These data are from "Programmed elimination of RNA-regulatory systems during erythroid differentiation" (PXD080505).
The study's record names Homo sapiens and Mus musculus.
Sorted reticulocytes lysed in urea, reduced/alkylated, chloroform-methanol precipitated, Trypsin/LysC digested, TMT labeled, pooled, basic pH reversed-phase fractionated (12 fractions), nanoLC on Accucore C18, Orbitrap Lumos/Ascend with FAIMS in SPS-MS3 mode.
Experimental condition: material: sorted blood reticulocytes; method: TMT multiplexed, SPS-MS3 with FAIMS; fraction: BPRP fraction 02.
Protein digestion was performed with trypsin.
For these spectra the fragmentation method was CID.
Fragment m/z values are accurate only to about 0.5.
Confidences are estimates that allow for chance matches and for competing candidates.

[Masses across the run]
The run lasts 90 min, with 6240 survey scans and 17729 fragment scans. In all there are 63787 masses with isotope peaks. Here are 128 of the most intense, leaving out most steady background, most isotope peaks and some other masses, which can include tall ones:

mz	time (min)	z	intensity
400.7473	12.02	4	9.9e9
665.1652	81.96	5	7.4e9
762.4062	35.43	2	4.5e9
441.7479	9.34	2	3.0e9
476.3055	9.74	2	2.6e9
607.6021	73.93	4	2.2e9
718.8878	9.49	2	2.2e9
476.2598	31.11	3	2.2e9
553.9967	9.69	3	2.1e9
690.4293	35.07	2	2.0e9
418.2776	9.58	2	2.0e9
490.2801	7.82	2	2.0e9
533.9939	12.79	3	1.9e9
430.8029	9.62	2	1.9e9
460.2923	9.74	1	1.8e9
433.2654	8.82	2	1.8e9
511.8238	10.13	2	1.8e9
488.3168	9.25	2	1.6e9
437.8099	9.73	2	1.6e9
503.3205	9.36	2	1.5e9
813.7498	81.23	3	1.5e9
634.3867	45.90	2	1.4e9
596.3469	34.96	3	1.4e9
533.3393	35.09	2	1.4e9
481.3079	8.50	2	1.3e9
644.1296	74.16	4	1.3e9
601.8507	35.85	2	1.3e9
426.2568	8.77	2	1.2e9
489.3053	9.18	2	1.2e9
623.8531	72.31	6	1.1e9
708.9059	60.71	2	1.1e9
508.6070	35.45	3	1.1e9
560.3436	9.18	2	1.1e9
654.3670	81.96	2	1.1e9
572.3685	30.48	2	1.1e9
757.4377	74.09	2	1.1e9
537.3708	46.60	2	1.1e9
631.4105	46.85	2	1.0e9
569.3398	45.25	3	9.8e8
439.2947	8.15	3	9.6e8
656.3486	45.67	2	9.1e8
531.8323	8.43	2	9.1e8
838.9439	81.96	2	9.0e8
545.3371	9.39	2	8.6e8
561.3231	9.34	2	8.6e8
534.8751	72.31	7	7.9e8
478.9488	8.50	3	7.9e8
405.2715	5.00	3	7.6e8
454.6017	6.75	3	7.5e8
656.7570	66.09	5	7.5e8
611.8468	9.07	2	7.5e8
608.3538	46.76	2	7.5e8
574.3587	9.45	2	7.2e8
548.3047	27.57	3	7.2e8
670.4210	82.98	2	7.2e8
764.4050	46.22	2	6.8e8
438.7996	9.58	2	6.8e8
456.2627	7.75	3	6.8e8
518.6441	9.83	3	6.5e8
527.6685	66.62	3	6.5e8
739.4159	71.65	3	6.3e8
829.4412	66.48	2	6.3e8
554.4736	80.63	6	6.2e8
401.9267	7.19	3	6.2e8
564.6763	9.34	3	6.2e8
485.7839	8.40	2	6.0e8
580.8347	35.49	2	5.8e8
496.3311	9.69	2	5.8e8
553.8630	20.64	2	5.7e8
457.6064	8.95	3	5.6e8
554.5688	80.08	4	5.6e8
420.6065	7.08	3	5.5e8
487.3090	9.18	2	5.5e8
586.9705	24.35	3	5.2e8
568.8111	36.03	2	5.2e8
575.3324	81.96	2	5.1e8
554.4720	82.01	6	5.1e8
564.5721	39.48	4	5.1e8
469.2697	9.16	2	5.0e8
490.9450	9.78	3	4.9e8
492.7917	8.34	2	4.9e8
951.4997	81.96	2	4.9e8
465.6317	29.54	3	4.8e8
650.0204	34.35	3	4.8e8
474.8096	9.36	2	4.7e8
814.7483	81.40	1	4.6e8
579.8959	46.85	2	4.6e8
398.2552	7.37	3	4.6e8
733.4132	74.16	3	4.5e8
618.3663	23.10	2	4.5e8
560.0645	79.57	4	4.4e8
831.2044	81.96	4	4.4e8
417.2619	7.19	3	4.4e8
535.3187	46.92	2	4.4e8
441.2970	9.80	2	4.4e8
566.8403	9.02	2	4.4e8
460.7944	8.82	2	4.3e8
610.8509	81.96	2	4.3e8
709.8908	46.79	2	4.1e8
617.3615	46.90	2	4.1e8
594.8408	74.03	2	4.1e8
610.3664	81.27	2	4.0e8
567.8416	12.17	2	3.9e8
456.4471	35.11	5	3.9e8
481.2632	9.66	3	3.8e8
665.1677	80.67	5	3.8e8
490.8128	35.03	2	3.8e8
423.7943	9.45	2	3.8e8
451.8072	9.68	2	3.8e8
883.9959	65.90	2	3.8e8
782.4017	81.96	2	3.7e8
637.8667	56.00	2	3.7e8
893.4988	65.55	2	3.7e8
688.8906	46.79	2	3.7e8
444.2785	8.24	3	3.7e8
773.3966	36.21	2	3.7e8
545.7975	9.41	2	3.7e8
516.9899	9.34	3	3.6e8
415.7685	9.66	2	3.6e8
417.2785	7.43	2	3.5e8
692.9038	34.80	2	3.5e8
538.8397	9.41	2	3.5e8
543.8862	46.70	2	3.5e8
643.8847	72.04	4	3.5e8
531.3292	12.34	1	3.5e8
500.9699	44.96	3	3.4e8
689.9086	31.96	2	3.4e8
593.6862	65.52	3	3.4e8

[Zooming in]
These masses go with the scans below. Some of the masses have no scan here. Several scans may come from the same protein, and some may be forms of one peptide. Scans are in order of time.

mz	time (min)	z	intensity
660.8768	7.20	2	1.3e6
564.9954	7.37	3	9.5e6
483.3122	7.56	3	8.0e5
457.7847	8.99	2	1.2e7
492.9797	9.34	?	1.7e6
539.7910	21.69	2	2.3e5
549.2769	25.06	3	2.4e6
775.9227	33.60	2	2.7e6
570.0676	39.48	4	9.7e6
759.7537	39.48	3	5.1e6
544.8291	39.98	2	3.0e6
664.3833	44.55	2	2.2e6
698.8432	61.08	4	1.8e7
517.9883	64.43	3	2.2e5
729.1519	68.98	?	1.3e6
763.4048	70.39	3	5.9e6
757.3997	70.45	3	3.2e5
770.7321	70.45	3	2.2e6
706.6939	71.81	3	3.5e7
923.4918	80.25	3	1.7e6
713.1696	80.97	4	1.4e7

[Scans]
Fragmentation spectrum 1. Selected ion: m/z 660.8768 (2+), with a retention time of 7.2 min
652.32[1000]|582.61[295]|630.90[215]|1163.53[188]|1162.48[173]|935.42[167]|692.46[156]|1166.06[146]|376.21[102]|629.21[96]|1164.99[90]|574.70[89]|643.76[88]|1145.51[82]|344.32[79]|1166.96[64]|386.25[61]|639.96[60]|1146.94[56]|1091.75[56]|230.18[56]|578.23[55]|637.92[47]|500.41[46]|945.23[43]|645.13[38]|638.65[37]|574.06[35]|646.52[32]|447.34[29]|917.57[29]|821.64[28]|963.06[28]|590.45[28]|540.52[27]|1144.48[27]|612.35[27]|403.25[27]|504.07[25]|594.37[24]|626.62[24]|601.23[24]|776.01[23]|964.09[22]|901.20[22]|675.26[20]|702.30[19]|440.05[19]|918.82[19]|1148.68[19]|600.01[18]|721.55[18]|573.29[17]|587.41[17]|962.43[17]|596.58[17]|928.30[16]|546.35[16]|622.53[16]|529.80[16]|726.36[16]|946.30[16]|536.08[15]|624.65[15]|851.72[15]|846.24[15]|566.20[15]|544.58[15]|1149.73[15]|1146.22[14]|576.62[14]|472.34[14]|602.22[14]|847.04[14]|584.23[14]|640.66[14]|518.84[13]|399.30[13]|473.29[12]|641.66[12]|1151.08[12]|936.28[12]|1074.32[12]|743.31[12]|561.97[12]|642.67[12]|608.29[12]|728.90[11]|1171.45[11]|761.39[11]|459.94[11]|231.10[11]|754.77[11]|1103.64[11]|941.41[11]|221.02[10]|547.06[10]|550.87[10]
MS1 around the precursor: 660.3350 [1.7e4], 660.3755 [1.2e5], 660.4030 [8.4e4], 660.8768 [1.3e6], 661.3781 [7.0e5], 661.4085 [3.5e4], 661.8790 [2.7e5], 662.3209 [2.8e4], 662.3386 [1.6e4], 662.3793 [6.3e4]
Peptide: [TMT6plex]-RNENMAK[TMT6plex]
Chance of being right: 98%
Could also be: n/a
From: Signal recognition particle subunit SRP68 (Srp68, Q8BMA6)
Annotated peaks: 935.42 (y6), 692.46 (y4), 376.21 (y1), 629.21 (b3), 386.25 (b1), 578.23 (y3), 500.41 (b2), 945.23 (b6), 447.34 (y2), 612.35 (b3-NH3), 601.23 (a3), 946.30 (b6 M+1), 936.28 (y6 M+1)

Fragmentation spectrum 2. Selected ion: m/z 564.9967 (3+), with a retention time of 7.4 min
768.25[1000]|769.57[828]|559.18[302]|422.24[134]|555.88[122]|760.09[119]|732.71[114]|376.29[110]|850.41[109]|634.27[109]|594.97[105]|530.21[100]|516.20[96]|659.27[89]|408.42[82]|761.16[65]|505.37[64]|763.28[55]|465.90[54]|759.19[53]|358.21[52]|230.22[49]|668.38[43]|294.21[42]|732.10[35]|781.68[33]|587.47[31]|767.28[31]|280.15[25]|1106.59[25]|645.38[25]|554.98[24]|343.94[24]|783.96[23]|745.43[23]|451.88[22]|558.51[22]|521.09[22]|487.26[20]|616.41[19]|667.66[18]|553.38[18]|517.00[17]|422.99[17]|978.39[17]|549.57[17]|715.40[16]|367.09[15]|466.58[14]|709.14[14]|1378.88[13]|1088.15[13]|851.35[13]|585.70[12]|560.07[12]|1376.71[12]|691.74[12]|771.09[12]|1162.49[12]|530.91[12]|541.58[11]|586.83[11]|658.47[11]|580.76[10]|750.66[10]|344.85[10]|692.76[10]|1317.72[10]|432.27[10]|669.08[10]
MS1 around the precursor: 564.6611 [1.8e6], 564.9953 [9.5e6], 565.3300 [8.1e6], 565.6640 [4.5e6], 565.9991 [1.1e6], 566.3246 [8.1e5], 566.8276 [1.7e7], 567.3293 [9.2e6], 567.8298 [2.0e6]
Peptide: [TMT6plex]-K[TMT6plex]QQSEEEK[TMT6plex]
Chance of being right: 99%
Could also be: n/a
From: Ubiquitin carboxyl-terminal hydrolase 19 (Usp19, Q3UJD6)
Annotated peaks: 559.18 (precursor-H2O^3+), 422.24 (b3^2+), 376.29 (y1), 850.41 (y5), 634.27 (y3), 594.97 (b6^2+), 530.21 (b5^2+), 659.27 (b7^2+), 505.37 (y2), 763.28 (y4), 465.90 (b4^2+), 294.21 (b1^2+), 587.47 (b1), 1106.59 (y7), 745.43 (y4-H2O), 851.35 (y5 M+1)

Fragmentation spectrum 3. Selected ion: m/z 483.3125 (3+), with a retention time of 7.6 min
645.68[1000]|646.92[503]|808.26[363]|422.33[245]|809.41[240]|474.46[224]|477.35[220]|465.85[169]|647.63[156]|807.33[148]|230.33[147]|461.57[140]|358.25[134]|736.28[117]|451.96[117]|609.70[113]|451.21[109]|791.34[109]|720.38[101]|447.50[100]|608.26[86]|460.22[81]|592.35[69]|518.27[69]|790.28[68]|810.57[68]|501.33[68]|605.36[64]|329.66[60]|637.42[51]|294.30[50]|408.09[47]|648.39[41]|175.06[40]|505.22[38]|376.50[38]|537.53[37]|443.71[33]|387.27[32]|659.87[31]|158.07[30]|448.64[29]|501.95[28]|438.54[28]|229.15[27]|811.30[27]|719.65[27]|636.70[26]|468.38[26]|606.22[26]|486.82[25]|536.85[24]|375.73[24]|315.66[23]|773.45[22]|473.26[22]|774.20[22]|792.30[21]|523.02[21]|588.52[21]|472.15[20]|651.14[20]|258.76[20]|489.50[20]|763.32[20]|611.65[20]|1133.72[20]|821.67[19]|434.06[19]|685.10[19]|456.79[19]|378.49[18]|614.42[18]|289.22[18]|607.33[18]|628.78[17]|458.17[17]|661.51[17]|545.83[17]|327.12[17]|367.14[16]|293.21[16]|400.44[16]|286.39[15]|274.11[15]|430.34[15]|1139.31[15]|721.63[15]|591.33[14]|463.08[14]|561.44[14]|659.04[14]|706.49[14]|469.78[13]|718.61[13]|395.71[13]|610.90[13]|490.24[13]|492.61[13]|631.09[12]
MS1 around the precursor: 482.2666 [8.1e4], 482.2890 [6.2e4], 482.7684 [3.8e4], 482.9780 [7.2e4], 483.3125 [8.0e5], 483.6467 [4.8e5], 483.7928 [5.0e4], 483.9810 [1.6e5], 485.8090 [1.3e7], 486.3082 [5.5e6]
Peptide: [TMT6plex]-K[TMT6plex]AGQSAAK[TMT6plex]
Chance of being right: 99%
Could also be: n/a
From: Tripeptidyl-peptidase 2 (Tpp2, Q64514)
Annotated peaks: 422.33 (b4^2+ or y7-H2O^2+), 477.35 (precursor-H2O^3+), 465.85 (b5^2+), 447.50 (y2), 518.27 (y3), 790.28 (y6), 605.36 (y4), 448.64 (y2 M+1), 606.22 (y4 M+1), 536.85 (b7^2+)

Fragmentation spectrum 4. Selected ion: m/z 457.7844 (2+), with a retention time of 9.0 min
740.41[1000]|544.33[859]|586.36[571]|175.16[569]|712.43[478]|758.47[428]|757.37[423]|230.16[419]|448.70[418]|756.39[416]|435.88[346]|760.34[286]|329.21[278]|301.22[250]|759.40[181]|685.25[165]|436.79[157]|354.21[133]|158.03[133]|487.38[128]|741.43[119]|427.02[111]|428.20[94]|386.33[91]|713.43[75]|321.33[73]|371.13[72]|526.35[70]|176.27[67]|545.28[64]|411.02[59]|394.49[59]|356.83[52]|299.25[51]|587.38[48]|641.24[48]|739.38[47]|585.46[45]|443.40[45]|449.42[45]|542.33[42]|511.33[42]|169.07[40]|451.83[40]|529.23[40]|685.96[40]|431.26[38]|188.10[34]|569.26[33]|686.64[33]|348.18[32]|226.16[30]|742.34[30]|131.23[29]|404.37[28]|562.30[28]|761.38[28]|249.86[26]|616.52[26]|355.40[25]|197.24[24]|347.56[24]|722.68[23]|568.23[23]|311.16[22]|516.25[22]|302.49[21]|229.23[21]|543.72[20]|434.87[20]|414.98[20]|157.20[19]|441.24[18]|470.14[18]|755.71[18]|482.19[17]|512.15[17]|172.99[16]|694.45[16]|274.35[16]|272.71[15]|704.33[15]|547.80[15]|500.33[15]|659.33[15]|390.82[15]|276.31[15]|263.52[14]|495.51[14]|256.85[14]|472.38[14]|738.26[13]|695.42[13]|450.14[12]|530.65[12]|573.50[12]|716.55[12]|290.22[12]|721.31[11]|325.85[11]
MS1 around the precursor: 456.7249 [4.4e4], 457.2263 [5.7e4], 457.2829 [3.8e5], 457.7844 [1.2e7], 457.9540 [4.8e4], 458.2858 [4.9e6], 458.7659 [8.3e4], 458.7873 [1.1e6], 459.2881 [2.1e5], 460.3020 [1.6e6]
Peptide: [TMT6plex]-VGTGPVR
Chance of being right: 99%
Could also be: n/a
From: Ubiquitin carboxyl-terminal hydrolase 19 (Usp19, Q3UJD6)
Annotated peaks: 740.41 (b6), 544.33 (b4), 586.36 (y6), 175.16 (y1), 448.70 (precursor-H2O^2+), 329.21 (b1), 301.22 (a1), 354.21 (y3-NH3), 158.03 (y1-NH3), 487.38 (b3), 741.43 (b6 M+1), 386.33 (b2), 371.13 (y3), 526.35 (b4-H2O), 545.28 (b4 M+1), 587.38 (y6 M+1), 511.33 (y5-H2O), 529.23 (y5), 355.40 (y3-NH3 M+1), 512.15 (y5-H2O M+1)

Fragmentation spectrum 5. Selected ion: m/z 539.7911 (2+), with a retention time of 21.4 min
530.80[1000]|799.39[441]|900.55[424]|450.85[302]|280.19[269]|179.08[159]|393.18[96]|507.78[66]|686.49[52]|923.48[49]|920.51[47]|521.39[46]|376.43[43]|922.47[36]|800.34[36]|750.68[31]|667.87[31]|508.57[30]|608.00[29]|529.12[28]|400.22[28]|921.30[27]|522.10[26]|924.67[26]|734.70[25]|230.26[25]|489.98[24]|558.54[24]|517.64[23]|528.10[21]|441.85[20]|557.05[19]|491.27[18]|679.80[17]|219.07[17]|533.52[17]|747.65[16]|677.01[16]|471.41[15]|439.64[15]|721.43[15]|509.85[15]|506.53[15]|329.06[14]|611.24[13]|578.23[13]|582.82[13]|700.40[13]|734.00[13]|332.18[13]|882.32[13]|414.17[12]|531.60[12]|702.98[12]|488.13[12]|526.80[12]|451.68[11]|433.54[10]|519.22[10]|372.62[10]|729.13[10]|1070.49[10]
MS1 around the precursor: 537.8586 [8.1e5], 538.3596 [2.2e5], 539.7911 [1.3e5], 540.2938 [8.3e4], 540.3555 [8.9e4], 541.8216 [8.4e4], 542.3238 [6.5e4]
Peptide: [TMT6plex]-VAASQLTC[Carbamidomethyl]
Chance of being right: 99%
Could also be: n/a
From: UDP-N-acetylglucosamine--peptide N-acetylglucosaminyltransferase 110 kDa subunit (Ogt, Q8CGY8)
Annotated peaks: 530.80 (precursor-H2O^2+), 799.39 (b6), 900.55 (b7), 280.19 (y2), 179.08 (y1), 393.18 (y3), 686.49 (b5), 521.39 (y4), 800.34 (b6 M+1), 400.22 (b2), 558.54 (b4)

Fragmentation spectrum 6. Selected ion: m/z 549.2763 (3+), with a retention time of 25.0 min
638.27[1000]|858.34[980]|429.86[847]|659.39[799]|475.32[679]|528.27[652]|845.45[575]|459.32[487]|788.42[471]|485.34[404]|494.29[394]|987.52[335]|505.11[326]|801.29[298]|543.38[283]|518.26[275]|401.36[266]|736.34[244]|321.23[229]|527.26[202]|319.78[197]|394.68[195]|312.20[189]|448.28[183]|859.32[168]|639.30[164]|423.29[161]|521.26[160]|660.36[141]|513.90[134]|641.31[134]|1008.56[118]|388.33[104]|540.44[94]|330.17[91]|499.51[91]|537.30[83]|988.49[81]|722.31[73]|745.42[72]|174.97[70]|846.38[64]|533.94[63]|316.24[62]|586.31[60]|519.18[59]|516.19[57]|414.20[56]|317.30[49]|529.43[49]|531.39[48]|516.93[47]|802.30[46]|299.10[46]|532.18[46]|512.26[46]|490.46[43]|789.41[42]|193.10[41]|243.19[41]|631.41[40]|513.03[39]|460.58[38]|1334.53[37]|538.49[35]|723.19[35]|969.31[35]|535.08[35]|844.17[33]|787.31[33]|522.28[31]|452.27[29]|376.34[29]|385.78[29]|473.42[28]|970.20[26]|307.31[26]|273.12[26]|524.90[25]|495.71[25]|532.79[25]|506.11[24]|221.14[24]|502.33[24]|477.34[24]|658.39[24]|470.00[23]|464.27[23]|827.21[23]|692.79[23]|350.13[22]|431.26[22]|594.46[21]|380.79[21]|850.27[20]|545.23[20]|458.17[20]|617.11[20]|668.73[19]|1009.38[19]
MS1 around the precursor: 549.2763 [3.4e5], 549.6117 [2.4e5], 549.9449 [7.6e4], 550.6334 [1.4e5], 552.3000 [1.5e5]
Peptide: [TMT6plex]-SAASIEGYYYHR
Chance of being right: 99%
Could also be: n/a
From: Glucose-induced degradation protein 4 homolog (Gid4, Q9CPY6)
Annotated peaks: 638.27 (y4), 858.34 (y6), 429.86 (y6^2+), 659.39 (b5), 475.32 (y3), 528.27 (b4-H2O), 845.45 (b7), 459.32 (b3), 788.42 (b6), 485.34 (y7-H2O^2+), 494.29 (y7^2+), 987.52 (y7), 505.11 (b8^2+), 801.29 (y5), 543.38 (precursor-H2O^3+), 518.26 (a4), 401.36 (y5^2+), 736.34 (b11^2+), 319.78 (y4^2+), 394.68 (b6^2+), 312.20 (y2), 859.32 (y6 M+1), 639.30 (y4 M+1), 423.29 (b7^2+), 660.36 (b5 M+1), 641.31 (b5-H2O), 1008.56 (b8), 388.33 (b2), 330.17 (b5^2+ or y7^3+), 988.49 (y7 M+1), 846.38 (b7 M+1), 529.43 (b4-H2O M+1), 802.30 (y5 M+1), 789.41 (b6 M+1), 631.41 (a5), 431.26 (a3), 594.46 (y9^2+), 458.17 (y3-NH3), 1009.38 (b8 M+1)

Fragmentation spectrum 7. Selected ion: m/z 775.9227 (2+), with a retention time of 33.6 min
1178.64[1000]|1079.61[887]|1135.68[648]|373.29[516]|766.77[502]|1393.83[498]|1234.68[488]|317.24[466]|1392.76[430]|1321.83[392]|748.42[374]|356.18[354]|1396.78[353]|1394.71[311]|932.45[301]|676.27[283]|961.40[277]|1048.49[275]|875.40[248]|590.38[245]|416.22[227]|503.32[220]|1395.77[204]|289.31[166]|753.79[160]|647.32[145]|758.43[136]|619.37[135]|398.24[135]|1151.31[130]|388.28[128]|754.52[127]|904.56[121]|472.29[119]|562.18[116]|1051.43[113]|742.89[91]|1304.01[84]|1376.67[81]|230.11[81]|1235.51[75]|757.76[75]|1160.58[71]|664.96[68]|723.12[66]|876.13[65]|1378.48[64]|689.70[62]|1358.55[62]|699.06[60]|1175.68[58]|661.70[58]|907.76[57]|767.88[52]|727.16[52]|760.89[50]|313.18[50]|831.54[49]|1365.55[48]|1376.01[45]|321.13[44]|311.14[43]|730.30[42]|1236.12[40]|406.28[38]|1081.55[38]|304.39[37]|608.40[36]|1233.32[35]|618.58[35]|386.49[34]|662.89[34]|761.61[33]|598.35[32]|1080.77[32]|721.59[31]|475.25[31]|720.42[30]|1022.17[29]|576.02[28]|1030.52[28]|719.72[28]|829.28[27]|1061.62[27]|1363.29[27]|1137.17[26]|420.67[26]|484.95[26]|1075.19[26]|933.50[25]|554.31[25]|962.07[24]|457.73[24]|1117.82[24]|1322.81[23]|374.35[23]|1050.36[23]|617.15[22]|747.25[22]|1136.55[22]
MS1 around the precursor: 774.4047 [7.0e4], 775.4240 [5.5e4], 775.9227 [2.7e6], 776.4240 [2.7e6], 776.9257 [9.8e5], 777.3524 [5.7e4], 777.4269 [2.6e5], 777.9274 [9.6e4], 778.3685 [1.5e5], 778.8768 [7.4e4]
Peptide: [TMT6plex]-SVSSGEVGFVPTR
Chance of being right: 99%
Could also be: n/a
From: SH3 domain and tetratricopeptide repeat-containing protein 2 (Sh3tc2, Q80VA5)
Annotated peaks: 1178.64 (b10), 1079.61 (b9), 1135.68 (y11), 373.29 (y3), 766.77 (precursor-H2O^2+), 1234.68 (y12), 317.24 (b1), 932.45 (b8), 676.27 (y6), 961.40 (y9), 1048.49 (y10), 875.40 (b7), 590.38 (b4), 416.22 (b2), 503.32 (b3), 289.31 (a1), 647.32 (b5), 758.43 (b6-H2O or y7-NH3), 619.37 (y5), 398.24 (b2-H2O), 388.28 (a2 or y7^2+), 904.56 (y8), 472.29 (y4), 562.18 (a4), 1376.67 (b12), 1235.51 (y12 M+1), 1160.58 (b10-H2O), 1080.77 (b9 M+1), 475.25 (a3), 1030.52 (y10-H2O), 1061.62 (b9-H2O), 933.50 (b8 M+1), 374.35 (y3 M+1), 1136.55 (y11 M+1)

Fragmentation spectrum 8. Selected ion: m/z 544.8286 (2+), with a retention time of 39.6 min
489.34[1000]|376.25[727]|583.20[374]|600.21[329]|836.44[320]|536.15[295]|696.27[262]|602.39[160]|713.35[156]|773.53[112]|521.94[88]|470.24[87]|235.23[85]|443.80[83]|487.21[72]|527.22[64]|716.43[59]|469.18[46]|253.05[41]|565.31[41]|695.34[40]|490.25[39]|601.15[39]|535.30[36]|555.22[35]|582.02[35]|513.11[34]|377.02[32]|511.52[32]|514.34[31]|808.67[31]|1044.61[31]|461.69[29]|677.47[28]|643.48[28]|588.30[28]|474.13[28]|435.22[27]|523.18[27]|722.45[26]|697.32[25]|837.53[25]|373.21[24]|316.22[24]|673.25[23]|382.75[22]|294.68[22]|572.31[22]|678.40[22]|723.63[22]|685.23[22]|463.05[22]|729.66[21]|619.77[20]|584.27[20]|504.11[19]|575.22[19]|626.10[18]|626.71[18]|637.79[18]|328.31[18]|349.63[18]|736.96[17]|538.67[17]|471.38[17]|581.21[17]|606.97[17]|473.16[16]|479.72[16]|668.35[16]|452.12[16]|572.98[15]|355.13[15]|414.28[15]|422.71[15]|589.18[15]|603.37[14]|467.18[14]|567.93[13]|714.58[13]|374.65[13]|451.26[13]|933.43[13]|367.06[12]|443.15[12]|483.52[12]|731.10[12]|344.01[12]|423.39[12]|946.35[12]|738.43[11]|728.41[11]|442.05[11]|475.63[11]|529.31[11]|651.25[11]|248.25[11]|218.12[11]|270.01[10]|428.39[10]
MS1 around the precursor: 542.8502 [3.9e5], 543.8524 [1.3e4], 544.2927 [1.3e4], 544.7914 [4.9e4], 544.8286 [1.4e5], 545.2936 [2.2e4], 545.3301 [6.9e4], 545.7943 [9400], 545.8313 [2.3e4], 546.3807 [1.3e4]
Peptide: SDLGNLLK[TMT6plex]
Chance of being right: 99%
Could also be: n/a
From: UDP-N-acetylglucosamine--peptide N-acetylglucosaminyltransferase 110 kDa subunit (Ogt, Q8CGY8)
Annotated peaks: 489.34 (y2), 376.25 (y1), 583.20 (b6-NH3), 600.21 (b6), 696.27 (b7-NH3), 602.39 (y3), 713.35 (b7), 773.53 (y5), 470.24 (b5-NH3), 443.80 (y6^2+), 487.21 (b5), 716.43 (y4), 469.18 (b5-H2O), 695.34 (b7-H2O), 490.25 (y2 M+1), 601.15 (b6 M+1), 697.32 (b7-NH3 M+1), 373.21 (b4), 316.22 (b3), 572.31 (a6), 584.27 (b6-NH3 M+1), 603.37 (y3 M+1)

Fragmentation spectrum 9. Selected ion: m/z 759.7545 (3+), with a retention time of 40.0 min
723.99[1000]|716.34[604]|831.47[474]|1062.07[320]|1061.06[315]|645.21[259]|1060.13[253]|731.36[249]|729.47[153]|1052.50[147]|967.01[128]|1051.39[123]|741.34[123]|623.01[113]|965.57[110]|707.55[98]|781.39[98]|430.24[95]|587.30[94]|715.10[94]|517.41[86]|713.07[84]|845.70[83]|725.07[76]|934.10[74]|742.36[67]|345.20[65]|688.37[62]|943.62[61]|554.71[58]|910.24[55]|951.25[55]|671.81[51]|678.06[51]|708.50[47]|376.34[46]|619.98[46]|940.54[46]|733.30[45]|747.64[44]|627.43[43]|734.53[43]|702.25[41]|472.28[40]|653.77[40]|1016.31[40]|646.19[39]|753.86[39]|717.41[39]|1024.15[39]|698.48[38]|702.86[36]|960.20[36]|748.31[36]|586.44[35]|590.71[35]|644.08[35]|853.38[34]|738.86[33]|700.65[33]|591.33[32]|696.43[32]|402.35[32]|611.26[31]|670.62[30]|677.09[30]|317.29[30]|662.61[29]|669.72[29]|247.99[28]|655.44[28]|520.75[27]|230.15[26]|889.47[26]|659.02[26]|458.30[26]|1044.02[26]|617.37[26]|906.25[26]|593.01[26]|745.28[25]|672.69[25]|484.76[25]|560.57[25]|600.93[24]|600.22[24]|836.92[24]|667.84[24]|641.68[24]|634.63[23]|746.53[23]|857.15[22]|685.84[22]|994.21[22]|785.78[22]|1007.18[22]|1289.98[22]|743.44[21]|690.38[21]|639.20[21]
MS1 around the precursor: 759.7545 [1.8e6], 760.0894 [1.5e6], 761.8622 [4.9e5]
Peptide: [TMT6plex]-DLEEDHAC[Carbamidomethyl]IPIK[TMT6plex]K[TMT6plex], carrying a sodium ion in place of a proton (+21.982 Da) at an undetermined site
Chance of being right: 90%
Could also be: n/a
From: Elongation factor 2 (Eef2, P58252)
Annotated peaks: 716.34 (b4 or b10^2+), 645.21 (y12^3+), 967.01 (y12^2+), 707.55 (b10-H2O^2+), 781.39 (y9^2+), 430.24 (a2 or y7^3+), 587.30 (b3), 713.07 (y8^2+), 845.70 (y10^2+), 345.20 (b1), 943.62 (y4), 376.34 (y1), 853.38 (b5), 458.30 (b2)

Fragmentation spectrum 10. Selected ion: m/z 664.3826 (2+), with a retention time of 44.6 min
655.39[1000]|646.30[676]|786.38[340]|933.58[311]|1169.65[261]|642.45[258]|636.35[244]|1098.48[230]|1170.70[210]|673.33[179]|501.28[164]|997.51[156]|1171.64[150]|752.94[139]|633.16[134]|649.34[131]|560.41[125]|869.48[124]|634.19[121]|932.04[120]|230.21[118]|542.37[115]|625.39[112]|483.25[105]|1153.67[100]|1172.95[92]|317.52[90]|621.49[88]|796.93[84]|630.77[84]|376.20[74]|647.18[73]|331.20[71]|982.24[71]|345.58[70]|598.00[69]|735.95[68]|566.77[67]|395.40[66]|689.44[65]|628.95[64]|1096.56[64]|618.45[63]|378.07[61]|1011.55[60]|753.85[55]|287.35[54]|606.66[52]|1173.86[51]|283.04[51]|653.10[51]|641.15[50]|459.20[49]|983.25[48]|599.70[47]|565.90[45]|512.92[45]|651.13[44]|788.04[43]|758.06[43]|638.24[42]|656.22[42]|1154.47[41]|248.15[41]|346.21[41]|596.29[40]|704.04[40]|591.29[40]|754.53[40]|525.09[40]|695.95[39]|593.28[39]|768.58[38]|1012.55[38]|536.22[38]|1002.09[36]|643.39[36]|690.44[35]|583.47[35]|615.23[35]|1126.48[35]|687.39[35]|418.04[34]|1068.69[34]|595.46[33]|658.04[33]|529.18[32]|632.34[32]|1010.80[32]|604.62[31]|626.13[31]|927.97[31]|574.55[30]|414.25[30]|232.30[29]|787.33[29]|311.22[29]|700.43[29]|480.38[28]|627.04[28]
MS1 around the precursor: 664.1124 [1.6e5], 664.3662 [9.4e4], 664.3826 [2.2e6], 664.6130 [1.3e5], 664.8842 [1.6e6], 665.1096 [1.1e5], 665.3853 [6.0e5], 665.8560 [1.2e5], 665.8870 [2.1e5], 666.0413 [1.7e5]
Peptide: [TMT6plex]-TQTILFYGR
Chance of being right: 99%
Could also be: n/a
From: Serpin B12 (SERPINB12, Q96P63, Homo sapiens)
Annotated peaks: 786.38 (b5), 933.58 (b6), 673.33 (b4), 997.51 (y8), 560.41 (b3), 869.48 (y7), 542.37 (y4 or b3-H2O), 1153.67 (b8), 331.20 (b1), 1096.56 (b7), 459.20 (b2), 232.30 (y2), 787.33 (b5 M+1)

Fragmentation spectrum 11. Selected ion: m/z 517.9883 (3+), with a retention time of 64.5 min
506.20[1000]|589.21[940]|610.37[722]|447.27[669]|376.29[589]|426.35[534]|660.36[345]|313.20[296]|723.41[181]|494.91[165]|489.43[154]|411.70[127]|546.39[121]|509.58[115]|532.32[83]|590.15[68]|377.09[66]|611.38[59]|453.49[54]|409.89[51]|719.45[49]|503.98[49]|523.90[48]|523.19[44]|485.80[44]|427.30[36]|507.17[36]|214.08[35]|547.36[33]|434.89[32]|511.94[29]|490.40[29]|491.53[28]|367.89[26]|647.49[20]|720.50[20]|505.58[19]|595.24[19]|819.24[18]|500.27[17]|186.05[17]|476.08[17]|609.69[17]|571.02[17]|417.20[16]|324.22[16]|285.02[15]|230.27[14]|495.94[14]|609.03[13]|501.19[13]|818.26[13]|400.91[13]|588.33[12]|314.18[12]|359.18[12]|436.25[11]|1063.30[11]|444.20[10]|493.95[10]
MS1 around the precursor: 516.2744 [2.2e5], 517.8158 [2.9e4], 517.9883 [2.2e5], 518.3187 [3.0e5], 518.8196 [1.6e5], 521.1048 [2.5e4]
Peptide: [TMT6plex]-VFSGVVSTGLK[TMT6plex]
Chance of being right: 90%
Could also be: n/a
From: Elongation factor 2 (Eef2, P58252)
Annotated peaks: 589.21 (b10^2+), 376.29 (y1), 494.91 (b8-H2O^2+), 489.43 (y2), 546.39 (y3), 532.32 (b9^2+), 377.09 (y1 M+1), 453.49 (b7^2+), 409.89 (b6^2+), 719.45 (b5), 503.98 (b8^2+), 547.36 (y3 M+1), 490.40 (y2 M+1), 367.89 (y5^2+), 647.49 (y4), 720.50 (b5 M+1)

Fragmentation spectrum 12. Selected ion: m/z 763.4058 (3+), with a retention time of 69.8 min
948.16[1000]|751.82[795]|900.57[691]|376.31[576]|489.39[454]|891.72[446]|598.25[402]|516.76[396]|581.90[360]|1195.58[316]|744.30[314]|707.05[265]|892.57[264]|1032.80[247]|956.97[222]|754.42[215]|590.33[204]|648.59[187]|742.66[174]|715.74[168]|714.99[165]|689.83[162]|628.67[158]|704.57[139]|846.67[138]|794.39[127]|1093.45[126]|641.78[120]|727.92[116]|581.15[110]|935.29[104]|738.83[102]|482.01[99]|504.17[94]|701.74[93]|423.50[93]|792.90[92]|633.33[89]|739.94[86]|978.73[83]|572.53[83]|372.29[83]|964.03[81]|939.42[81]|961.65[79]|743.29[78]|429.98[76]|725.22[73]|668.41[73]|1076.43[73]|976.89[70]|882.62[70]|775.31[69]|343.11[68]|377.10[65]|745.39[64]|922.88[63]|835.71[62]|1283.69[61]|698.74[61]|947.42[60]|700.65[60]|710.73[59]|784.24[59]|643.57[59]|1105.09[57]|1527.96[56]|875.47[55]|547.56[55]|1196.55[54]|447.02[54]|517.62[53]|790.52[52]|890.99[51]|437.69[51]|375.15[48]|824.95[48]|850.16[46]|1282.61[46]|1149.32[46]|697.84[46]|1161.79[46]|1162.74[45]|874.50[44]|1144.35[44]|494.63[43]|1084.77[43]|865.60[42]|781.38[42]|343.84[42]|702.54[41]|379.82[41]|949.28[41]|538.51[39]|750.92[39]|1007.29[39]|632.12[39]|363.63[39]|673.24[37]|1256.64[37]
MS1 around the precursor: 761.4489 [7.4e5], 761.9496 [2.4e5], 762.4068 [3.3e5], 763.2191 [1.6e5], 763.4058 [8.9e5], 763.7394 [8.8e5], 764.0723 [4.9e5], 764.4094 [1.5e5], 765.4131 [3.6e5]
Peptide: [TMT6plex]-ISPTFADAYSNMGNTLK[TMT6plex]
Chance of being right: 99%
Could also be: n/a
From: UDP-N-acetylglucosamine--peptide N-acetylglucosaminyltransferase 110 kDa subunit (Ogt, Q8CGY8)
Annotated peaks: 948.16 (b16-H2O^2+), 900.57 (b15^2+), 376.31 (y1), 489.39 (y2), 891.72 (b15-H2O^2+), 598.25 (b9^2+), 516.76 (b8^2+), 1195.58 (b9), 1032.80 (b8), 956.97 (b16^2+), 590.33 (y3), 689.83 (b11-H2O^2+), 628.67 (b4 or y9^2+), 704.57 (y4), 846.67 (b6), 1093.45 (y8), 641.78 (b10^2+), 504.17 (y7^2+), 792.90 (b13^2+), 572.53 (y3-H2O), 961.65 (b7), 1527.96 (b12), 547.56 (y8^2+), 1196.55 (b9 M+1), 850.16 (b14^2+), 1282.61 (b10), 874.50 (y6-H2O), 1256.64 (y9)

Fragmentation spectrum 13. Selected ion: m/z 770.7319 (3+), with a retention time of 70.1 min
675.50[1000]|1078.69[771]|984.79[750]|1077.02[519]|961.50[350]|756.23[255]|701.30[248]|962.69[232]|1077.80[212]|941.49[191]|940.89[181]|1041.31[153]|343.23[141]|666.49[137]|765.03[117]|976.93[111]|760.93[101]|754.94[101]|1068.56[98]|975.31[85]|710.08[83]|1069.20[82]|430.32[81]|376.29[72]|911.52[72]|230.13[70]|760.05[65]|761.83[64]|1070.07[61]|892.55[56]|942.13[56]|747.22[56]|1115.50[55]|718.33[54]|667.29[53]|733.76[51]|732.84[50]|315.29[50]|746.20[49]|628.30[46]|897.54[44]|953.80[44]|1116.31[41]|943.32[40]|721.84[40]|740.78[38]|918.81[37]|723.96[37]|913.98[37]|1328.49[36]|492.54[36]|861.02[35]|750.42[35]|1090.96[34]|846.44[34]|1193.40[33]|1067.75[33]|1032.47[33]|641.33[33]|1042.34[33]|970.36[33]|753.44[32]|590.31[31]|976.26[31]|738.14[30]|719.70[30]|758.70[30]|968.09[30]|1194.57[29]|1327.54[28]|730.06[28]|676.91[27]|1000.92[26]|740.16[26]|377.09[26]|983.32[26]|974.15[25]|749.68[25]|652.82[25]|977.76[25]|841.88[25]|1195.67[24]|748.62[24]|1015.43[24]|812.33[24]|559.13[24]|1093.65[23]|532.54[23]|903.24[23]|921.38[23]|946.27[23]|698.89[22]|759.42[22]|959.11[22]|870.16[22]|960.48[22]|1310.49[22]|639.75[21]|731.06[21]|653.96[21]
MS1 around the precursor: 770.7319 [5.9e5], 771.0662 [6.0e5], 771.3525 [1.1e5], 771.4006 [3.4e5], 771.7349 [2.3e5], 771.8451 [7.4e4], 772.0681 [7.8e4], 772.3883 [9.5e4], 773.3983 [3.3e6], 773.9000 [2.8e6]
Peptide: no reliable match

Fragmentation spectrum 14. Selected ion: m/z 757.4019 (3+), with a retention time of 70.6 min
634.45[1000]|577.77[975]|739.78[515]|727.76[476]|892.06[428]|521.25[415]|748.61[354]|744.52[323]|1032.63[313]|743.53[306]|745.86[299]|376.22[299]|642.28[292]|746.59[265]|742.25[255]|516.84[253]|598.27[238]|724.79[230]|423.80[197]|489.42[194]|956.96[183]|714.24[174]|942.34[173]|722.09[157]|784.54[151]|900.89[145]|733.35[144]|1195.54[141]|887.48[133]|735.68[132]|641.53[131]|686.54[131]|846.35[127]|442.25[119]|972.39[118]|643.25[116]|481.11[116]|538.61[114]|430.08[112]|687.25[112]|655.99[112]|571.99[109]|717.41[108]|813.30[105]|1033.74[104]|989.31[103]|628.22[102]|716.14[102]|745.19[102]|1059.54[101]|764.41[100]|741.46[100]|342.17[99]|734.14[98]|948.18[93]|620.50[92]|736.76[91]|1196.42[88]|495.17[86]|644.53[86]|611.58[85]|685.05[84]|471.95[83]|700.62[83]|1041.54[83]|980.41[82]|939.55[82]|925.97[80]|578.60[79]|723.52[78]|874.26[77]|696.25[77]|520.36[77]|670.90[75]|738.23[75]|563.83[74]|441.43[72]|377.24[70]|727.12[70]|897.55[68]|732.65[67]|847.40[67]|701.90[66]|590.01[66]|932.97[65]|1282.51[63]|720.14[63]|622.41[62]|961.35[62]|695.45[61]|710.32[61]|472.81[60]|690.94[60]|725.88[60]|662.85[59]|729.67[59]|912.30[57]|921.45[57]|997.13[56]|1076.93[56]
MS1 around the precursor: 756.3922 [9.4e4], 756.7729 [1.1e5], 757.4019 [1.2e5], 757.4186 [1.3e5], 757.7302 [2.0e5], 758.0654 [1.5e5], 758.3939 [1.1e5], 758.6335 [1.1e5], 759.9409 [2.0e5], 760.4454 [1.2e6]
Peptide: not identified

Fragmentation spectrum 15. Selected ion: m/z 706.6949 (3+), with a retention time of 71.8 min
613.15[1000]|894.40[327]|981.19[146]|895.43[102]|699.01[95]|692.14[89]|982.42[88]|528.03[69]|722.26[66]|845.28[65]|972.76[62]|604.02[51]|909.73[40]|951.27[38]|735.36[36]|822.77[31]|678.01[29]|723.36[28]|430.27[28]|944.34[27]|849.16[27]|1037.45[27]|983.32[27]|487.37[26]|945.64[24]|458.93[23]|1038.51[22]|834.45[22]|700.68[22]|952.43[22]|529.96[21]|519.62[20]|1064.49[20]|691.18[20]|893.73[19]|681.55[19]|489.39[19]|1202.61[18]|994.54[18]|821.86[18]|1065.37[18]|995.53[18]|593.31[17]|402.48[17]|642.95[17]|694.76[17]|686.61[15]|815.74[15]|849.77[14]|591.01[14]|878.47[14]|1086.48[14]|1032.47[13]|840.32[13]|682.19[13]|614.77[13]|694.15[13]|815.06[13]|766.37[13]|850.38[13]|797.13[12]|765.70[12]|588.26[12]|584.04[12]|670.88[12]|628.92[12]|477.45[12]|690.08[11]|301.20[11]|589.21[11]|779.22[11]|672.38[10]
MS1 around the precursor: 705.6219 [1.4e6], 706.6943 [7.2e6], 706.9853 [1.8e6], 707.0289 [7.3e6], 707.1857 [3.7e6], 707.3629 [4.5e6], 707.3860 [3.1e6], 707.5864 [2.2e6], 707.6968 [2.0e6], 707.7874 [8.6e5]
Peptide: unidentified

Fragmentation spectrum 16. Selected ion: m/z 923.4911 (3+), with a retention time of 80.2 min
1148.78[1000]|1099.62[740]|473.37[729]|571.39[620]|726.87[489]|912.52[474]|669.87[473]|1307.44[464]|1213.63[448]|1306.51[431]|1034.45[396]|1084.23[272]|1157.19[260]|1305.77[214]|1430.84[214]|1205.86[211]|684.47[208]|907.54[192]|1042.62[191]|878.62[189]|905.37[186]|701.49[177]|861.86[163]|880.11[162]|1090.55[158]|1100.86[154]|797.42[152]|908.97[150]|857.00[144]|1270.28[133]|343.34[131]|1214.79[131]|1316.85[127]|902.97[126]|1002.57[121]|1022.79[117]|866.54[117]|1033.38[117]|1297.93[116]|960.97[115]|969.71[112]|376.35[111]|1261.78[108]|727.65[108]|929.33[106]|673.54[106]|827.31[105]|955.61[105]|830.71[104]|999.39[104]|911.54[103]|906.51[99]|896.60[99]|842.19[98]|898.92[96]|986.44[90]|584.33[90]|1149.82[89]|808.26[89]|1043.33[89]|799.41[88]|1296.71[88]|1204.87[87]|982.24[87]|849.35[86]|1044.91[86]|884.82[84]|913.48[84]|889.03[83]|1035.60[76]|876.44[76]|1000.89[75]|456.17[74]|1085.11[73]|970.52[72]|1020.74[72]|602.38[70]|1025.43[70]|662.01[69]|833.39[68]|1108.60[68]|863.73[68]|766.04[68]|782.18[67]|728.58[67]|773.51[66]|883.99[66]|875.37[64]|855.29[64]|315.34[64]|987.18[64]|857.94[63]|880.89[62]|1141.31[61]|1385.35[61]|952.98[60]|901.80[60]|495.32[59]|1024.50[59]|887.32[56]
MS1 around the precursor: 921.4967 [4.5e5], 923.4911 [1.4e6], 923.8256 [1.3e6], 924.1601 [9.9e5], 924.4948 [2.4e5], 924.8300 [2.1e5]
Peptide: [TMT6plex]-IIDIIDTTGSGDVNTATEVEPK[TMT6plex] with a sodium ion in place of a proton (+21.982 Da); the site is not settled
Chance of being right: 90%
Could also be: n/a
From: Tripeptidyl-peptidase 2 (Tpp2, Q64514)
Annotated peaks: 1148.78 (b20^2+), 1099.62 (y19^2+), 473.37 (y2), 571.39 (b3), 726.87 (y11^2+), 912.52 (b6), 669.87 (y10^2+), 1213.63 (y21^2+), 1034.45 (b18^2+), 1084.23 (b19^2+), 1157.19 (y20^2+), 1430.84 (b12), 684.47 (b4), 878.62 (y15^2+), 701.49 (y4), 908.97 (b16^2+), 343.34 (b1), 376.35 (y1), 929.33 (y16^2+), 986.44 (y17^2+), 1043.33 (y18^2+), 799.41 (y13^2+), 913.48 (b6 M+1), 602.38 (y3), 1108.60 (y8-NH3), 315.34 (a1), 1024.50 (y7)

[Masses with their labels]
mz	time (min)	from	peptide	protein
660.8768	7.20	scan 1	[TMT6plex]-RNENMAK[TMT6plex]	Srp68
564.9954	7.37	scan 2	[TMT6plex]-K[TMT6plex]QQSEEEK[TMT6plex]	Usp19
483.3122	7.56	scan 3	[TMT6plex]-K[TMT6plex]AGQSAAK[TMT6plex]	Tpp2
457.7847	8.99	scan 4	[TMT6plex]-VGTGPVR	Usp19
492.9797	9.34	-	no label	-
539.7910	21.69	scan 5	[TMT6plex]-VAASQLTC[Carbamidomethyl]	Ogt
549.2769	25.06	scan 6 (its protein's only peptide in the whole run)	[TMT6plex]-SAASIEGYYYHR	Gid4 (rests on one peptide)
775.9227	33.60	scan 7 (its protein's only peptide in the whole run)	[TMT6plex]-SVSSGEVGFVPTR	Sh3tc2 (rests on one peptide)
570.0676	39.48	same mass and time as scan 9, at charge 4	[TMT6plex]-DLEEDHAC[Carbamidomethyl]IPIK[TMT6plex]K[TMT6plex] and a sodium ion in place of a proton (+21.982 Da), position not fixed by the fragments	Eef2
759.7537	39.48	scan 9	[TMT6plex]-DLEEDHAC[Carbamidomethyl]IPIK[TMT6plex]K[TMT6plex] + a sodium ion in place of a proton (+21.982 Da) (site open)	Eef2
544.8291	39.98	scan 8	SDLGNLLK[TMT6plex]	Ogt
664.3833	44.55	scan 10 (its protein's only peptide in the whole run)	[TMT6plex]-TQTILFYGR	SERPINB12 (rests on one peptide)
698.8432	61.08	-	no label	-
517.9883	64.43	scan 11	[TMT6plex]-VFSGVVSTGLK[TMT6plex]	Eef2
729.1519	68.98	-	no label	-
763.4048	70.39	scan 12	[TMT6plex]-ISPTFADAYSNMGNTLK[TMT6plex]	Ogt
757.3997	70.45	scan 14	no label	-
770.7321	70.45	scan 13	no label	-
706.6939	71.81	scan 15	no label	-
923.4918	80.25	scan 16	[TMT6plex]-IIDIIDTTGSGDVNTATEVEPK[TMT6plex] + a sodium ion in place of a proton (+21.982 Da) (site open)	Tpp2
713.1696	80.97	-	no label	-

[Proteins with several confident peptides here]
- Scans 2 and 4: 2 peptides of Ubiquitin carboxyl-terminal hydrolase 19 (Usp19, Q3UJD6). These scans cover residues 71-77 and 839-846 of its 1360 residues.
- Scans 3 and 16: 2 peptides of Tripeptidyl-peptidase 2 (Tpp2, Q64514). These scans cover residues 64-85 and 983-990 of its 1262 residues.
- Scans 5, 8 and 12: 3 peptides of UDP-N-acetylglucosamine--peptide N-acetylglucosaminyltransferase 110 kDa subunit (Ogt, Q8CGY8). These scans cover residues 161-168, 390-406 and 955-962 of its 1046 residues.
- Scans 9 and 11: 2 peptides of Elongation factor 2 (Eef2, P58252). These scans cover residues 416-426 and 560-572 of its 858 residues.